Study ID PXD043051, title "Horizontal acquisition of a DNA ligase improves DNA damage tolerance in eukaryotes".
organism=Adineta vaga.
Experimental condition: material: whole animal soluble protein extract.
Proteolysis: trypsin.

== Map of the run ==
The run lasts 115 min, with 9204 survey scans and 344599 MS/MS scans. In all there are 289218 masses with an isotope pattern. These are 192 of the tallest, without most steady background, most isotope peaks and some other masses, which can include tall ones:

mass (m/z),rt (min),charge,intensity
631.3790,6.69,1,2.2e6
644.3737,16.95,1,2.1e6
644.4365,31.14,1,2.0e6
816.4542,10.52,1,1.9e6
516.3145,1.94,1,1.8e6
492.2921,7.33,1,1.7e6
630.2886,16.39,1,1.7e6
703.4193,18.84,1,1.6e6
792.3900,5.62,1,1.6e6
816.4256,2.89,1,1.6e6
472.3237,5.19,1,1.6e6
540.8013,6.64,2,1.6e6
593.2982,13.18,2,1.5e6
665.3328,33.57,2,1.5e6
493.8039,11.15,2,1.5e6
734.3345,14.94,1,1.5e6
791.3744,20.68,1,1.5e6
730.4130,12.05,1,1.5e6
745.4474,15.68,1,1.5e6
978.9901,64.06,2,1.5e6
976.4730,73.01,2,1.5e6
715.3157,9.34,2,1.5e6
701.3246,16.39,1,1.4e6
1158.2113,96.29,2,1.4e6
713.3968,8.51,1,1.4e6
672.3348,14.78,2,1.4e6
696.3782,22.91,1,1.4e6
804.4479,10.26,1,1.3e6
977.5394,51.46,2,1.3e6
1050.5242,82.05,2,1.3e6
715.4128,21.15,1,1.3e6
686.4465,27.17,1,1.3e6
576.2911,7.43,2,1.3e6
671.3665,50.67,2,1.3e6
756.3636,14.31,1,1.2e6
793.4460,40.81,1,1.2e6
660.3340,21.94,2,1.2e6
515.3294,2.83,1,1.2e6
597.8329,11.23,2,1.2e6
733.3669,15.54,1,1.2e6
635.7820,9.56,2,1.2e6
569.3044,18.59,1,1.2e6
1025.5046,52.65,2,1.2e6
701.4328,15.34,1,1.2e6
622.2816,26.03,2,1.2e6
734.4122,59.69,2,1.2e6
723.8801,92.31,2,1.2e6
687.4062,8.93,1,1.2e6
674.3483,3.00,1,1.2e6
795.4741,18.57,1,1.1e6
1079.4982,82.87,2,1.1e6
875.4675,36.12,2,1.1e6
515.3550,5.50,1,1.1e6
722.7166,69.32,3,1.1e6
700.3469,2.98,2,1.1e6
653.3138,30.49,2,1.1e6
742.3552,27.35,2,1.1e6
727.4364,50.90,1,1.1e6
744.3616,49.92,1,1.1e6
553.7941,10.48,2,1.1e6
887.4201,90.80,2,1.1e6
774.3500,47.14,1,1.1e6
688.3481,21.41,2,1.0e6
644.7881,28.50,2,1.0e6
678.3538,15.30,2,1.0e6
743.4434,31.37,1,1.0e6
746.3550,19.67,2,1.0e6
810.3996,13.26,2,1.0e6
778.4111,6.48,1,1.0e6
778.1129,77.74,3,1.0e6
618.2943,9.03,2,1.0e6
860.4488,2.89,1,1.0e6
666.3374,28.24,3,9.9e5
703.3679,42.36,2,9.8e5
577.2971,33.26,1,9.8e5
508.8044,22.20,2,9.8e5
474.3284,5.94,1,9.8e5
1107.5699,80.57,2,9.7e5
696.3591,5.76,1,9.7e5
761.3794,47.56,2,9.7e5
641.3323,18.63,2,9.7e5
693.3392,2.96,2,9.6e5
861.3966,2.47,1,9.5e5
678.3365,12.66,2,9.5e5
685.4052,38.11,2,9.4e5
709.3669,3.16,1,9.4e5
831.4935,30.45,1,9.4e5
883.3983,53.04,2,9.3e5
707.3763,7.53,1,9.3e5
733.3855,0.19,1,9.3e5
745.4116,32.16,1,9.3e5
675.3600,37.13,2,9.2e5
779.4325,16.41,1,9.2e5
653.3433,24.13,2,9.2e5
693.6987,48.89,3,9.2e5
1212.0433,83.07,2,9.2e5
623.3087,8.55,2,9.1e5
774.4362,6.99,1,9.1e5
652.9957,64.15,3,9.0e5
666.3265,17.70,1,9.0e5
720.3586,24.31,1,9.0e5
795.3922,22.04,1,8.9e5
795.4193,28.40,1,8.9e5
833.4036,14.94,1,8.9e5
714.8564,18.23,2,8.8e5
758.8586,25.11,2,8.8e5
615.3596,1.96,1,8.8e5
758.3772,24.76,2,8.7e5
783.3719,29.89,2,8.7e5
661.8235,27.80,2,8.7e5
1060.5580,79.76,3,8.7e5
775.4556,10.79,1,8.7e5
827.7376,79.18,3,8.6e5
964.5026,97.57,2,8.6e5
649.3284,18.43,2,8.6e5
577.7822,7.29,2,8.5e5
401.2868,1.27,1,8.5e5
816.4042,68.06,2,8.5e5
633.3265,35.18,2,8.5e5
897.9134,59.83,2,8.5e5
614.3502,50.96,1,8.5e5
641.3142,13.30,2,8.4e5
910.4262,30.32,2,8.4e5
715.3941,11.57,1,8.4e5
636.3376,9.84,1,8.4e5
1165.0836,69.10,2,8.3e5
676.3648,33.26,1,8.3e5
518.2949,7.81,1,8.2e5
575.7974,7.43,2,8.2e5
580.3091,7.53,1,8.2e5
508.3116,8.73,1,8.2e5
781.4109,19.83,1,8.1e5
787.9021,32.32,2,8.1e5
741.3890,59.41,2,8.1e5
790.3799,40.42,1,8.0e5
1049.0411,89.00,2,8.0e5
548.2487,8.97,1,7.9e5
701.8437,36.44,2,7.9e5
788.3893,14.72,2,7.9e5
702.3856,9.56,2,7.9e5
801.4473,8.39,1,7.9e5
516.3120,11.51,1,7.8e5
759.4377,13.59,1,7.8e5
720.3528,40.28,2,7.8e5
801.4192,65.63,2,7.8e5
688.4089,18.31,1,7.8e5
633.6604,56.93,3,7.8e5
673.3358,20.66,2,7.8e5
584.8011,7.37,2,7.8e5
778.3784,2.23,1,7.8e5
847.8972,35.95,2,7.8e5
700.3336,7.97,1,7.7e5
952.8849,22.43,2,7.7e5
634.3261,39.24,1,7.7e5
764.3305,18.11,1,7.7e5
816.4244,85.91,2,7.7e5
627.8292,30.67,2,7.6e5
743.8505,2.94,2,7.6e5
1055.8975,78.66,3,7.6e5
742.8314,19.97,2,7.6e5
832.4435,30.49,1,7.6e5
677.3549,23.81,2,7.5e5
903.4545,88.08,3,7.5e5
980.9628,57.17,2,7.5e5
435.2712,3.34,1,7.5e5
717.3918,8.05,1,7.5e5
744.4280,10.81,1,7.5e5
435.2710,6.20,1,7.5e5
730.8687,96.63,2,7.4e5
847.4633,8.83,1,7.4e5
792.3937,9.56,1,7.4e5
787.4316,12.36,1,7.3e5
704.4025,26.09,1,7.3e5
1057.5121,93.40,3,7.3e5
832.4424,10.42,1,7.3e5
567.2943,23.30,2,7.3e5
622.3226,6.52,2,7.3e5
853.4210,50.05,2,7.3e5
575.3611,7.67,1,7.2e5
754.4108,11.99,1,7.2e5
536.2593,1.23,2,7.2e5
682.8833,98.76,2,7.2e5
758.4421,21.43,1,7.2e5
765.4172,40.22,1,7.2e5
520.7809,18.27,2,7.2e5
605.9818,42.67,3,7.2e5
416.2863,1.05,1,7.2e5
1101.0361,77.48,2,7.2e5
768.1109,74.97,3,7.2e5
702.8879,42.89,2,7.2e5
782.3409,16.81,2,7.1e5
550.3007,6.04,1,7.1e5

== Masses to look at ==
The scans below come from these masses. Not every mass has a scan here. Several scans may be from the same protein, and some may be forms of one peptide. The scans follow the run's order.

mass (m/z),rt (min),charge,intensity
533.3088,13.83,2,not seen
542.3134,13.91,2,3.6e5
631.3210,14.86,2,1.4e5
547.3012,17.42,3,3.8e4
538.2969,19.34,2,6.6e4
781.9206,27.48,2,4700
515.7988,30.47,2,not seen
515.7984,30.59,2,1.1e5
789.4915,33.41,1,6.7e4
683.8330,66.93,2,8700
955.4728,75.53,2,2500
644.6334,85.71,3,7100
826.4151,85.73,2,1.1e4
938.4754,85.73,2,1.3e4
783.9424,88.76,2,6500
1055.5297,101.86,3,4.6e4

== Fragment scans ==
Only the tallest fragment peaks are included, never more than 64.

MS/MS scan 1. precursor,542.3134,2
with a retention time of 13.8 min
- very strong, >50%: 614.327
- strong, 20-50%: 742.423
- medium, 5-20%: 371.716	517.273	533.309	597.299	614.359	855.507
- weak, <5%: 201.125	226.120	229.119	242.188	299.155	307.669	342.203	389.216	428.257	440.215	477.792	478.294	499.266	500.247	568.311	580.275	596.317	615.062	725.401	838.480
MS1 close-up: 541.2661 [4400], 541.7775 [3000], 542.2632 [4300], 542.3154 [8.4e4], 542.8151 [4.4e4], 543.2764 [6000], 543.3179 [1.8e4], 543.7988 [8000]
Best candidate: EVIKPQVDR
Estimated probability: 99%
From: Adenosylhomocysteinase (XAT740_LOCUS36125, A0A815NZ15, Adineta ricciae)
Annotation: 201.125 -> a(2), 226.120 -> internal PQ, 229.119 -> b(2), 242.188 -> internal IK, 299.155 -> y(5)-NH3(2+), 307.669 -> y(5)(2+), 342.203 -> b(3), 371.716 -> y(6)(2+), 389.216 -> y(3), 428.257 -> y(7)(2+), 440.215 -> internal PQVD, 477.792 -> y(8)(2+), 478.294 -> y(8)(2+) 13C, 499.266 -> y(4)-H2O, 500.247 -> y(4)-NH3, 517.273 -> y(4), 533.309 -> prec-H2O(2+), 596.317 -> y(5)-H2O, 597.299 -> y(5)-NH3, 614.327 -> y(5), 725.401 -> y(6)-NH3, 742.423 -> y(6), 838.480 -> y(7)-NH3, 855.507 -> y(7)

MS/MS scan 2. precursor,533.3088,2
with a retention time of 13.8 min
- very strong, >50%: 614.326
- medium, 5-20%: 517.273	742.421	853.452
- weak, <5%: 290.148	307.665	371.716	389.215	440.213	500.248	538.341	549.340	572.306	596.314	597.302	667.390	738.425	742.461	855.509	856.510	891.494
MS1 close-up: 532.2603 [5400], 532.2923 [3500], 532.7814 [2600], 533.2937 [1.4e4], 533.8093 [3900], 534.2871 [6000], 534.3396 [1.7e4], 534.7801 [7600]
Compared with scan 1, this peptide measures about 18.01 Da lighter. Recurring here: scan 1's y(3), y(4), y(5), y(5)(2+), y(6), y(6)(2+) and y(7).
Best candidate: (-18.01)-EVIKPQVDR
Estimated probability: 75%
Could also be: something unlisted (25%)
From: Adenosylhomocysteinase (XAT740_LOCUS36125, A0A815NZ15, Adineta ricciae), if the peptide is right
Annotation: 290.148 -> y(2), 307.665 -> y(5)(2+), 371.716 -> y(6)(2+), 389.215 -> y(3), 440.213 -> internal PQVD, 500.248 -> y(4)-NH3, 517.273 -> y(4), 549.340 -> b(5), 596.314 -> y(5)-H2O, 597.302 -> y(5)-NH3, 614.326 -> y(5), 742.421 -> y(6), 855.509 -> y(7), 891.494 -> b(8)

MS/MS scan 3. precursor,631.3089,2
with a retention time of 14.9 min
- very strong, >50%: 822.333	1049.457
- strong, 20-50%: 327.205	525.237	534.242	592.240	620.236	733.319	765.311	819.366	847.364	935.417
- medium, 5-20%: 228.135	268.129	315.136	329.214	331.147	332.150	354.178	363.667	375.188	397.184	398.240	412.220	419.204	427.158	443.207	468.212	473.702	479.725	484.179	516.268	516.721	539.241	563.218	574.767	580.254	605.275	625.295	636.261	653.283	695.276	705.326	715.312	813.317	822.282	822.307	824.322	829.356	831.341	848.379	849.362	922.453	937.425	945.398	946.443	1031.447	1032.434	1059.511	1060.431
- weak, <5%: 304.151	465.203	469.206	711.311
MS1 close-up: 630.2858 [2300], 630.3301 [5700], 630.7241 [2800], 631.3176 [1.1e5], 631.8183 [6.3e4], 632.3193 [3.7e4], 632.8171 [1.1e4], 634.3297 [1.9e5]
Best candidate: LVNLGC(+57.02)AHGHPS
Estimated probability: 99%
From: Adenosylhomocysteinase (XAT740_LOCUS36125, A0A815NZ15, Adineta ricciae)
Annotation: 228.135 -> internal NL, 327.205 -> b(3), 397.184 -> y(4), 468.212 -> y(9)(2+), 516.721 -> y(10)-NH3(2+), 525.237 -> y(10)(2+), 534.242 -> y(5), 574.767 -> y(11)(2+), 605.275 -> y(6), 765.311 -> y(7), 822.333 -> y(8), 922.453 -> b(9), 935.417 -> y(9), 1031.447 -> y(10)-H2O, 1032.434 -> y(10)-NH3, 1049.457 -> y(10), 1059.511 -> b(10)

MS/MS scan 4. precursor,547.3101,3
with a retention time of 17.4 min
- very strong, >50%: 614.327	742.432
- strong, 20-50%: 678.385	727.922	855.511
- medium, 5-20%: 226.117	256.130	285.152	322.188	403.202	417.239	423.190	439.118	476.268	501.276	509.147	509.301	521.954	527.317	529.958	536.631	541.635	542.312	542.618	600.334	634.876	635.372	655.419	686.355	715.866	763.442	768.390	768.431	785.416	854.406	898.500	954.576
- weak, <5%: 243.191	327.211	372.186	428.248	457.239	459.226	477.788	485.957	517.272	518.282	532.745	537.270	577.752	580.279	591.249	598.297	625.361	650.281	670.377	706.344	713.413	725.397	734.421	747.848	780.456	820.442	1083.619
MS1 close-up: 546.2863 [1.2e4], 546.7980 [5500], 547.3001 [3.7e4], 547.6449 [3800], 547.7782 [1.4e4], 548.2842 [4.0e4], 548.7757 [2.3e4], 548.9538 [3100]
Relative to scan 1, this peptide measures about 556.30 Da heavier. Recurring here: scan 1's y(4), y(5), y(6), y(7), y(7)(2+) and y(8)(2+). Moved by the same mass: that scan's b(2) to 785.416 (b(7) here), b(3) to 898.500 (b(8) here).
Best candidate: NAVSK(+57.02)EVIKPQVDR
Estimated probability: 90%
From: Adenosylhomocysteinase (XAT740_LOCUS36125, A0A815NZ15, Adineta ricciae)
Annotation: 226.117 -> internal PQ, 285.152 -> b(3), 372.186 -> b(4), 428.248 -> y(7)(2+), 477.788 -> y(8)(2+), 517.272 -> y(4), 527.317 -> internal K(+57.02)EVI, 541.635 -> prec-NH3(3+), 542.312 -> y(9)(2+), 614.327 -> y(5), 634.876 -> y(10)(2+), 678.385 -> y(11)(2+), 686.355 -> b(6), 725.397 -> y(6)-NH3, 727.922 -> y(12)(2+), 742.432 -> y(6), 763.442 -> y(13)(2+), 768.390 -> b(7)-NH3, 785.416 -> b(7), 855.511 -> y(7), 898.500 -> b(8), 954.576 -> y(8), 1083.619 -> y(9)

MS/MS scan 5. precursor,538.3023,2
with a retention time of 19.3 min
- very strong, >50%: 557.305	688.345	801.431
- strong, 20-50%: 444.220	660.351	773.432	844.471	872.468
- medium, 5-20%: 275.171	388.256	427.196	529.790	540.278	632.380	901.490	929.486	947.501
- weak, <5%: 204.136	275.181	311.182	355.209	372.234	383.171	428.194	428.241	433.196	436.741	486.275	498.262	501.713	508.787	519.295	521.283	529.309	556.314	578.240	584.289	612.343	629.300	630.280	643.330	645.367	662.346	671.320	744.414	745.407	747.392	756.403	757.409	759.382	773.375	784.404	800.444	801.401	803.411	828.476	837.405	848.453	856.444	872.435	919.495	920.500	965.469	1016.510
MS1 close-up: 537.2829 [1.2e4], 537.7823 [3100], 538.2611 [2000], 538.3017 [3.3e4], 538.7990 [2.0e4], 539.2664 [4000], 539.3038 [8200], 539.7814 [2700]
Best candidate: RATDIMIAGK
Estimated probability: 99%
From: Adenosylhomocysteinase (XAT740_LOCUS36125, A0A815NZ15, Adineta ricciae)
Annotation: 204.136 -> y(2), 275.171 -> y(3), 311.182 -> b(3)-H2O, 388.256 -> y(4), 427.196 -> b(4)-NH3, 436.741 -> b(8)(2+), 444.220 -> b(4), 519.295 -> y(5), 529.309 -> a(5), 529.790 -> prec-NH3(2+), 540.278 -> b(5)-NH3, 557.305 -> b(5), 632.380 -> y(6), 660.351 -> a(6), 671.320 -> b(6)-NH3, 688.345 -> b(6), 773.432 -> a(7), 784.404 -> b(7)-NH3, 801.431 -> b(7), 844.471 -> a(8), 848.453 -> y(8), 872.468 -> b(8), 901.490 -> y(9)-H2O, 919.495 -> y(9), 920.500 -> y(9) 13C, 929.486 -> b(9)

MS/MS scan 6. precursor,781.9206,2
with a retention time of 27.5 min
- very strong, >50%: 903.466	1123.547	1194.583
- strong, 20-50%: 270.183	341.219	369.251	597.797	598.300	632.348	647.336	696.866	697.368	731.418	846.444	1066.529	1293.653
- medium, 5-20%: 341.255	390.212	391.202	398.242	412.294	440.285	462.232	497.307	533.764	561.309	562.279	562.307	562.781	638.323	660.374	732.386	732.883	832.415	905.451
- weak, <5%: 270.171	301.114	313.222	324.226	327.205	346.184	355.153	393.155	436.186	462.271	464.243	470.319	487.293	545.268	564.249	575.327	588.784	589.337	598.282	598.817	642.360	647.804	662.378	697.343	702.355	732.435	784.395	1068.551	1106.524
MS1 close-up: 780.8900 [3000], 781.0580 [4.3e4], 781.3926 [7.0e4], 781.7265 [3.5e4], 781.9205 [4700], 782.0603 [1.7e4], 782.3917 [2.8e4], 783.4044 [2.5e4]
Best candidate: VAVVAGYGDVGK(+57.02)GSAR
Estimated probability: 75%
Could also be: something unlisted (25%)
From: Adenosylhomocysteinase (XAT740_LOCUS36125, A0A815NZ15, Adineta ricciae), if the peptide is right
Annotation: 270.183 -> b(3), 327.205 -> internal VVAG, 341.219 -> internal AVVA, 341.255 -> a(4), 369.251 -> b(4), 390.212 -> y(4), 412.294 -> a(5), 440.285 -> b(5), 497.307 -> b(6), 533.764 -> y(10)(2+), 562.279 -> y(11)(2+), 562.781 -> y(11)(2+) 13C, 575.327 -> y(5), 588.784 -> y(12)-H2O(2+), 597.797 -> y(12)(2+), 598.300 -> y(12)(2+) 13C, 632.348 -> y(6), 638.323 -> y(13)-H2O(2+), 642.360 -> b(7)-H2O, 647.336 -> y(13)(2+), 660.374 -> b(7), 696.866 -> y(14)(2+), 697.368 -> y(14)(2+) 13C, 731.418 -> y(7), 732.386 -> y(15)(2+), 732.883 -> y(15)(2+) 13C, 832.415 -> b(9), 846.444 -> y(8), 903.466 -> y(9), 1066.529 -> y(10), 1106.524 -> y(11)-NH3, 1123.547 -> y(11), 1194.583 -> y(12), 1293.653 -> y(13)

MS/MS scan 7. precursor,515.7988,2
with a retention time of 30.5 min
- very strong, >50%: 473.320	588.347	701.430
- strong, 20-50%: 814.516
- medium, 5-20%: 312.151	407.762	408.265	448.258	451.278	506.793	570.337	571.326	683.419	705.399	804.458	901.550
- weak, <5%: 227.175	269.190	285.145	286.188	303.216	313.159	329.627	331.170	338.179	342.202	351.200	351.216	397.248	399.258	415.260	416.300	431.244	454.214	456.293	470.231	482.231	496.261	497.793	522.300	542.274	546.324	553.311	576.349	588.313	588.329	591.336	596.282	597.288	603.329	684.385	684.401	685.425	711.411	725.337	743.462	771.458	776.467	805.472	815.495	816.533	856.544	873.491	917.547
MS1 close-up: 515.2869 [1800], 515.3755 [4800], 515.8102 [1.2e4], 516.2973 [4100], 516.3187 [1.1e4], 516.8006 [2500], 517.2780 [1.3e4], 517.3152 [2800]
Best candidate: ESIIDGIKR
Estimated probability: 50%
Could also be: ESLIDGIKR (50%)
The sequence fits with Ile and with Leu.
From: Adenosylhomocysteinase (XAT740_LOCUS36125, A0A815NZ15, Adineta ricciae)
Annotation, assuming the first: 286.188 -> y(2)-NH3, 303.216 -> y(2), 342.202 -> internal IID, 351.216 -> y(6)(2+), 407.762 -> y(7)(2+), 416.300 -> y(3), 451.278 -> y(8)(2+), 456.293 -> y(4)-NH3, 473.320 -> y(4), 506.793 -> prec-H2O(2+), 570.337 -> y(5)-H2O, 571.326 -> y(5)-NH3, 588.347 -> y(5), 597.288 -> b(6)-H2O, 683.419 -> y(6)-H2O, 684.401 -> y(6)-NH3, 701.430 -> y(6), 814.516 -> y(7), 901.550 -> y(8)
Further peaks fit a co-eluting peptide: LIVEKPFGK, 2+, precursor 515.82. Ions: 227.175 -> b(2), 448.258 -> y(4), 576.349 -> y(5), 705.399 -> y(6), 804.458 -> y(7), 917.547 -> y(8)

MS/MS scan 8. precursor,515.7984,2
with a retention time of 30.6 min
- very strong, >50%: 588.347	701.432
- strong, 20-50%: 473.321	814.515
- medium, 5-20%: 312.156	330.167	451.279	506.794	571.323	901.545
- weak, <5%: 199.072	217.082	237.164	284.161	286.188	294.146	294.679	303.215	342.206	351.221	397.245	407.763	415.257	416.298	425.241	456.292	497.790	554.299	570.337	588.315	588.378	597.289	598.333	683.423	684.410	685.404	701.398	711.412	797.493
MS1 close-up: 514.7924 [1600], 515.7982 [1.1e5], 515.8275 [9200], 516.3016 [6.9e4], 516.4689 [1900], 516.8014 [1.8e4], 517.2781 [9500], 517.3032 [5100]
Best candidate: ESIIDGIKR
Estimated probability: 50%
Could also be: ESLIDGIKR (50%)
The sequence fits with Ile and with Leu.
From: Adenosylhomocysteinase (XAT740_LOCUS36125, A0A815NZ15, Adineta ricciae)
Annotation, assuming the first: 199.072 -> b(2)-H2O, 217.082 -> b(2), 237.164 -> y(4)(2+), 286.188 -> y(2)-NH3, 294.679 -> y(5)(2+), 303.215 -> y(2), 312.156 -> b(3)-H2O, 330.167 -> b(3), 342.206 -> internal IID, 351.221 -> y(6)(2+), 407.763 -> y(7)(2+), 416.298 -> y(3), 425.241 -> b(4)-H2O, 451.279 -> y(8)(2+), 456.292 -> y(4)-NH3, 473.321 -> y(4), 506.794 -> prec-H2O(2+), 570.337 -> y(5)-H2O, 571.323 -> y(5)-NH3, 588.347 -> y(5), 597.289 -> b(6)-H2O, 683.423 -> y(6)-H2O, 684.410 -> y(6)-NH3, 701.432 -> y(6), 797.493 -> y(7)-NH3, 814.515 -> y(7), 901.545 -> y(8)

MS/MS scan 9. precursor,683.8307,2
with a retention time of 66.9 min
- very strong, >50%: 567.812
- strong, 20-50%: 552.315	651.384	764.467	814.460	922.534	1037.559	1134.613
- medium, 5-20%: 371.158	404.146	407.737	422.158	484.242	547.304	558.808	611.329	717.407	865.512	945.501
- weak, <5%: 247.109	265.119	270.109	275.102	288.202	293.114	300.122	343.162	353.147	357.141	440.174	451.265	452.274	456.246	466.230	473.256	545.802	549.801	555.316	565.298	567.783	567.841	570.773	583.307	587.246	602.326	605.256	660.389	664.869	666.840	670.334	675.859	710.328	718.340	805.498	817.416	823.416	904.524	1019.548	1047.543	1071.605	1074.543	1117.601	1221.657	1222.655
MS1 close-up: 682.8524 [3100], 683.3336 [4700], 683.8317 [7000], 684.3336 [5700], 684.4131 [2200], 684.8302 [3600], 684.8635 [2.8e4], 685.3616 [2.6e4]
Best candidate: EYEMPGLMQLR
Estimated probability: 99%
From: Adenosylhomocysteinase (XAT740_LOCUS36125, A0A815NZ15, Adineta ricciae)
Annotation: 265.119 -> a(2), 275.102 -> b(2)-H2O, 288.202 -> y(2), 293.114 -> b(2), 404.146 -> b(3)-H2O, 407.737 -> y(7)(2+), 422.158 -> b(3), 473.256 -> y(8)(2+), 547.304 -> y(4), 660.389 -> y(5), 717.407 -> y(6), 814.460 -> y(7), 945.501 -> y(8), 1074.543 -> y(9)

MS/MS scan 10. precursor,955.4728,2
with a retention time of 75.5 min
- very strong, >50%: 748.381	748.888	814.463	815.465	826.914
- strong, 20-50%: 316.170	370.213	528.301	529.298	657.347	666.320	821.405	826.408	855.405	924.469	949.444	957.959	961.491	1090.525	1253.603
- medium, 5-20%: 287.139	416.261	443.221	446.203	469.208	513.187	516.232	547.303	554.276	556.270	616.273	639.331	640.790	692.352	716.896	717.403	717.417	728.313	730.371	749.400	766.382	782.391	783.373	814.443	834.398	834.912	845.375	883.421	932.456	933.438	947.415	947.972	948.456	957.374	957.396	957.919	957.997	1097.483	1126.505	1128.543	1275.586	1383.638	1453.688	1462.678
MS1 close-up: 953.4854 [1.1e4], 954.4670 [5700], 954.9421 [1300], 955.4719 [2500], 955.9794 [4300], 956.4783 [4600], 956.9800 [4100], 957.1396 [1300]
Compared with scan 9, the neutral mass is about 543.28 Da heavier. Recurring here: scan 9's y(4), y(6) and y(7).
Best candidate: EITLAEYEM(+15.99)PGLMQLR
Estimated probability: 99%
From: Adenosylhomocysteinase (XAT740_LOCUS36125, A0A815NZ15, Adineta ricciae)
Annotation: 416.261 -> y(3), 528.301 -> b(5), 547.303 -> y(4), 639.331 -> b(6)-H2O, 657.347 -> b(6), 717.403 -> y(6), 814.463 -> y(7), 834.398 -> y(14)(2+), 949.444 -> b(8), 961.491 -> y(8), 1090.525 -> y(9), 1253.603 -> y(10), 1453.688 -> y(12)

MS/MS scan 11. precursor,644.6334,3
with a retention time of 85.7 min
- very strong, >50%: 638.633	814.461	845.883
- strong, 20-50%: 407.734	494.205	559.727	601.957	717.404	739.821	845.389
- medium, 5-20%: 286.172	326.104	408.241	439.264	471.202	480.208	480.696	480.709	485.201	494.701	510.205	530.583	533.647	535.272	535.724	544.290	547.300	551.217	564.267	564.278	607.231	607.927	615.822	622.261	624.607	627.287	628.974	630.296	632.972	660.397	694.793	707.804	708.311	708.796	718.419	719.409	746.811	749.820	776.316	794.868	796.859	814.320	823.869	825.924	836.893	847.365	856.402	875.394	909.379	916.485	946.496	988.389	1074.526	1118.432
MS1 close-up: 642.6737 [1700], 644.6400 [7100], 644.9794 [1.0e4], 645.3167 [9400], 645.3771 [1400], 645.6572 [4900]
Best candidate: EITLAEYEMPGLMQLR, carrying a calcium ion in place of two protons (+37.947 Da) at an undetermined site
Estimated probability: 40%
Could also be: something unlisted (60%)
From: Adenosylhomocysteinase (XAT740_LOCUS36125, A0A815NZ15, Adineta ricciae), if the peptide is right
Annotation: 407.734 -> y(7)(2+), 439.264 -> b(4)-H2O, 547.300 -> y(4), 638.633 -> prec-H2O(3+), 660.397 -> y(5), 717.404 -> y(6), 794.868 -> y(13)(2+), 814.461 -> y(7), 845.389 -> y(14)(2+), 1074.526 -> y(9), 1118.432 -> b(9)

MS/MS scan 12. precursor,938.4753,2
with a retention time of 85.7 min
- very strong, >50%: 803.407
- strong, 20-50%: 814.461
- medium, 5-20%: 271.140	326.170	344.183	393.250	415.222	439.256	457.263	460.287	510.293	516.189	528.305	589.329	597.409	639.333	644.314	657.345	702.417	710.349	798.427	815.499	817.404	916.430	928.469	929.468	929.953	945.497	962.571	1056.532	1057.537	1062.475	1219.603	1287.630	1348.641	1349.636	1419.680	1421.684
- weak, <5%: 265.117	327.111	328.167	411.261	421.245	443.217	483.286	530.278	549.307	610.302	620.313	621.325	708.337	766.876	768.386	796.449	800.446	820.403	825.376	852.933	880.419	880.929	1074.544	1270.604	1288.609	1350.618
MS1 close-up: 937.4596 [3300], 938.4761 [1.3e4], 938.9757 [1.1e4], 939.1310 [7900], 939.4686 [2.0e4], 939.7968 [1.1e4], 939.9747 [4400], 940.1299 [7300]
Against scan 10, this peptide measures about 34.00 Da lighter. Recurring here: scan 10's b(5), b(6) and y(7). Shifted by that mass, divided by the ion's charge: scan 10's y(9) to 1056.532, y(10) to 1219.603, y(12) to 1419.680, y(14)(2+) to 817.404.
Best candidate: EITLAEYE(-18.01)MPGLMQLR
Estimated probability: 85%
Could also be: something unlisted (15%)
From: Adenosylhomocysteinase (XAT740_LOCUS36125, A0A815NZ15, Adineta ricciae)
Annotation: 326.170 -> b(3)-H2O, 344.183 -> b(3), 439.256 -> b(4)-H2O, 457.263 -> b(4), 510.293 -> b(5)-H2O, 528.305 -> b(5), 530.278 -> y(4)-NH3, 610.302 -> y(10)(2+), 639.333 -> b(6)-H2O, 657.345 -> b(6), 710.349 -> y(12)(2+), 766.876 -> y(13)(2+), 814.461 -> y(7), 817.404 -> y(14)(2+), 820.403 -> b(7), 928.469 -> y(8)-NH3, 929.468 -> prec-H2O(2+), 929.953 -> prec-NH3(2+), 945.497 -> y(8), 1056.532 -> y(9), 1057.537 -> y(9) 13C, 1062.475 -> b(9), 1219.603 -> y(10), 1348.641 -> y(11), 1419.680 -> y(12)

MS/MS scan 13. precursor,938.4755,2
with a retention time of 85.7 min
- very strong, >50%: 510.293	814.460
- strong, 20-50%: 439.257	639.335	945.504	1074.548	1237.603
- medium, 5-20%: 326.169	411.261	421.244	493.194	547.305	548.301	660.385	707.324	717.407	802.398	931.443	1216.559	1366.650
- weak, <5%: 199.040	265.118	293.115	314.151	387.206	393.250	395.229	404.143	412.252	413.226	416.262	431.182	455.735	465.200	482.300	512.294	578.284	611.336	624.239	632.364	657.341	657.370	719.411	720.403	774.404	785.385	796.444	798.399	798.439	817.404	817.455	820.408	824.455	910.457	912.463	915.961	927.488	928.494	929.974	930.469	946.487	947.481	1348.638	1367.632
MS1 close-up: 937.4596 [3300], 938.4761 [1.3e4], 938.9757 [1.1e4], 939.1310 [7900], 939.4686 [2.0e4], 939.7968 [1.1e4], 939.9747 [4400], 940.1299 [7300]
Relative to scan 10, the neutral mass is about 33.99 Da lighter. Recurring here: scan 10's y(3), y(4), y(6) and y(7).
Best candidate: (-18.01)-EITLAEYEMPGLMQLR
Estimated probability: 75%
Could also be: something unlisted (25%)
From: Adenosylhomocysteinase (XAT740_LOCUS36125, A0A815NZ15, Adineta ricciae), if the peptide is right
Annotation: 265.118 -> internal EY-CO, 293.115 -> internal EY, 326.169 -> b(3), 411.261 -> a(4), 416.262 -> y(3), 421.244 -> b(4)-H2O, 439.257 -> b(4), 482.300 -> a(5), 493.194 -> internal AEYE, 510.293 -> b(5), 547.305 -> y(4), 639.335 -> b(6), 660.385 -> y(5), 717.407 -> y(6), 774.404 -> a(7), 802.398 -> b(7), 814.460 -> y(7), 817.404 -> y(14)-H2O(2+), 931.443 -> b(8), 945.504 -> y(8), 1074.548 -> y(9), 1216.559 -> b(11), 1237.603 -> y(10), 1348.638 -> y(11)-H2O, 1366.650 -> y(11)

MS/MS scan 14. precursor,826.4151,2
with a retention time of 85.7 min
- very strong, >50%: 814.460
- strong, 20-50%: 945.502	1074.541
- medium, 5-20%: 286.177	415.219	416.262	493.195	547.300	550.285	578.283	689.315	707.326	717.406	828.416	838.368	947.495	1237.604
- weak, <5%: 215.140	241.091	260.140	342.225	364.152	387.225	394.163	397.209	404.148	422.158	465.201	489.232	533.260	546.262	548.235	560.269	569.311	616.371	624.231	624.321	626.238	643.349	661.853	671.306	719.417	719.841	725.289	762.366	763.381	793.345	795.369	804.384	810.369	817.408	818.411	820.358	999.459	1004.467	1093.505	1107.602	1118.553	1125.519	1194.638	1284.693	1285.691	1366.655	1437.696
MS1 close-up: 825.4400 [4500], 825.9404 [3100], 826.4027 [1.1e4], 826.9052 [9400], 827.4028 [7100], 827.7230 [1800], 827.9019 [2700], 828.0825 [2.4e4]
Compared with scan 9, this peptide measures about 285.17 Da heavier. Shared peaks include scan 9's y(4), y(6), y(7), y(8) and y(9). Moved by the same mass: that scan's b(2) to 578.283 (b(5) here), b(3) to 707.326 (b(6) here).
Best candidate: TLAEYEMPGLMQLR
Estimated probability: 99%
From: Adenosylhomocysteinase (XAT740_LOCUS36125, A0A815NZ15, Adineta ricciae)
Annotation: 215.140 -> b(2), 286.177 -> b(3), 364.152 -> internal AEY, 387.225 -> a(4), 397.209 -> b(4)-H2O, 404.148 -> internal EYE-H2O, 415.219 -> b(4), 416.262 -> y(3), 422.158 -> internal EYE, 493.195 -> internal AEYE, 547.300 -> y(4), 550.285 -> a(5), 560.269 -> b(5)-H2O, 578.283 -> b(5), 689.315 -> b(6)-H2O, 707.326 -> b(6), 717.406 -> y(6), 810.369 -> a(7), 814.460 -> y(7), 817.408 -> prec-H2O(2+), 820.358 -> b(7)-H2O, 838.368 -> b(7), 945.502 -> y(8), 1074.541 -> y(9), 1237.604 -> y(10), 1366.655 -> y(11), 1437.696 -> y(12)

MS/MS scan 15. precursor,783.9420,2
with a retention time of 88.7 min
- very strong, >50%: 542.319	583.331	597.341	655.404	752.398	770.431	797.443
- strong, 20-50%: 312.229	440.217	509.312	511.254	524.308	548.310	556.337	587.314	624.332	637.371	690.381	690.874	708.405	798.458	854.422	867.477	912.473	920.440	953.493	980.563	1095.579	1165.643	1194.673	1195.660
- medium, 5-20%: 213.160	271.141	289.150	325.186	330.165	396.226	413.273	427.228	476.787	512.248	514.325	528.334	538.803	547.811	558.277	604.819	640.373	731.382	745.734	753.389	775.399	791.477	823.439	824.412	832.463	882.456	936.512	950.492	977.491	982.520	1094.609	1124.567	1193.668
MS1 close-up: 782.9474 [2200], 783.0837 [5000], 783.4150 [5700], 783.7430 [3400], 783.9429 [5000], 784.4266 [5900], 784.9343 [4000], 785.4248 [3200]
Best candidate: VIVTEIDPINALQAA
Estimated probability: 99%
From: Adenosylhomocysteinase (XAT740_LOCUS36125, A0A815NZ15, Adineta ricciae)
Annotation: 213.160 -> b(2), 271.141 -> y(3)-H2O, 289.150 -> y(3), 312.229 -> b(3), 325.186 -> internal PIN, 330.165 -> internal VTE, 396.226 -> internal PINA, 413.273 -> b(4), 427.228 -> internal NALQ, 440.217 -> internal DPIN, 514.325 -> a(5), 524.308 -> b(5)-H2O, 542.319 -> b(5), 587.314 -> y(6), 637.371 -> internal PINALQ, 655.404 -> b(6), 770.431 -> b(7), 797.443 -> y(8), 867.477 -> b(8), 912.473 -> y(9), 980.563 -> b(9), 1094.609 -> b(10), 1165.643 -> b(11)

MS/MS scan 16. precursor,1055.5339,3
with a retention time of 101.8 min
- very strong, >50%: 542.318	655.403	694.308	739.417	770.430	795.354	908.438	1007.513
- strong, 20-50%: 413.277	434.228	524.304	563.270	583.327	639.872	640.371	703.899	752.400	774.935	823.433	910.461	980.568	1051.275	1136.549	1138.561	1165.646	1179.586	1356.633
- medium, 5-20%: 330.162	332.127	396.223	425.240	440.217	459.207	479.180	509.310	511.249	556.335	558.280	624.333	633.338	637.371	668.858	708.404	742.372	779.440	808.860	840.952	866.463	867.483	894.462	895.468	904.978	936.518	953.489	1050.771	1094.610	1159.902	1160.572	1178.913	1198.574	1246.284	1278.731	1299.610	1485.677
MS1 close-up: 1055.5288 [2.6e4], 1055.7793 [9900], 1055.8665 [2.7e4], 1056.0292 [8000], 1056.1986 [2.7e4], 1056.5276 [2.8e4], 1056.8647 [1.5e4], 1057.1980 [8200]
Best candidate: no peptide assigned

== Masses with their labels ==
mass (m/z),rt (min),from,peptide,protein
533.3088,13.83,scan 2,(-18.01)-EVIKPQVDR (uncertain),"Adenosylhomocysteinase (A0A815NZ15), if the peptide is right"
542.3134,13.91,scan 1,EVIKPQVDR,Adenosylhomocysteinase (A0A815NZ15)
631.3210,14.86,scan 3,LVNLGC(+57.02)AHGHPS,Adenosylhomocysteinase (A0A815NZ15)
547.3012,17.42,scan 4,NAVSK(+57.02)EVIKPQVDR,Adenosylhomocysteinase (A0A815NZ15)
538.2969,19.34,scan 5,RATDIMIAGK,Adenosylhomocysteinase (A0A815NZ15)
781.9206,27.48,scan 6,VAVVAGYGDVGK(+57.02)GSAR (uncertain),"Adenosylhomocysteinase (A0A815NZ15), if the peptide is right"
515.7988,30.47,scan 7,ESIIDGIKR (I or L uncertain),Adenosylhomocysteinase (A0A815NZ15)
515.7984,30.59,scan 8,ESIIDGIKR (I or L uncertain),Adenosylhomocysteinase (A0A815NZ15)
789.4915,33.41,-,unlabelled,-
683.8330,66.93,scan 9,EYEMPGLMQLR,Adenosylhomocysteinase (A0A815NZ15)
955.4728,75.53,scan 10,EITLAEYEM(+15.99)PGLMQLR,Adenosylhomocysteinase (A0A815NZ15)
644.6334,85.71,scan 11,"EITLAEYEMPGLMQLR, carrying a calcium ion in place of two protons (+37.947 Da) at an undetermined site (only a guess)","Adenosylhomocysteinase (A0A815NZ15), if the peptide is right"
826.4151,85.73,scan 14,TLAEYEMPGLMQLR,Adenosylhomocysteinase (A0A815NZ15)
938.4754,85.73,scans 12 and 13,EITLAEYE(-18.01)MPGLMQLR,Adenosylhomocysteinase (A0A815NZ15)
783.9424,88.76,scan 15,VIVTEIDPINALQAA,Adenosylhomocysteinase (A0A815NZ15)
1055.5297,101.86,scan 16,unlabelled,-

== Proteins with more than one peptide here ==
- Scans 1, 3, 4, 5, 7, 8, 9, 10, 12, 14 and 15: 9 peptides of Adenosylhomocysteinase (XAT740_LOCUS36125, A0A815NZ15, Adineta ricciae). These scans cover residues 25-40, 203-220, 245-259, 320-333 and 350-361 of its 438 residues. Scans 2, 6, 11 and 13 may belong here too.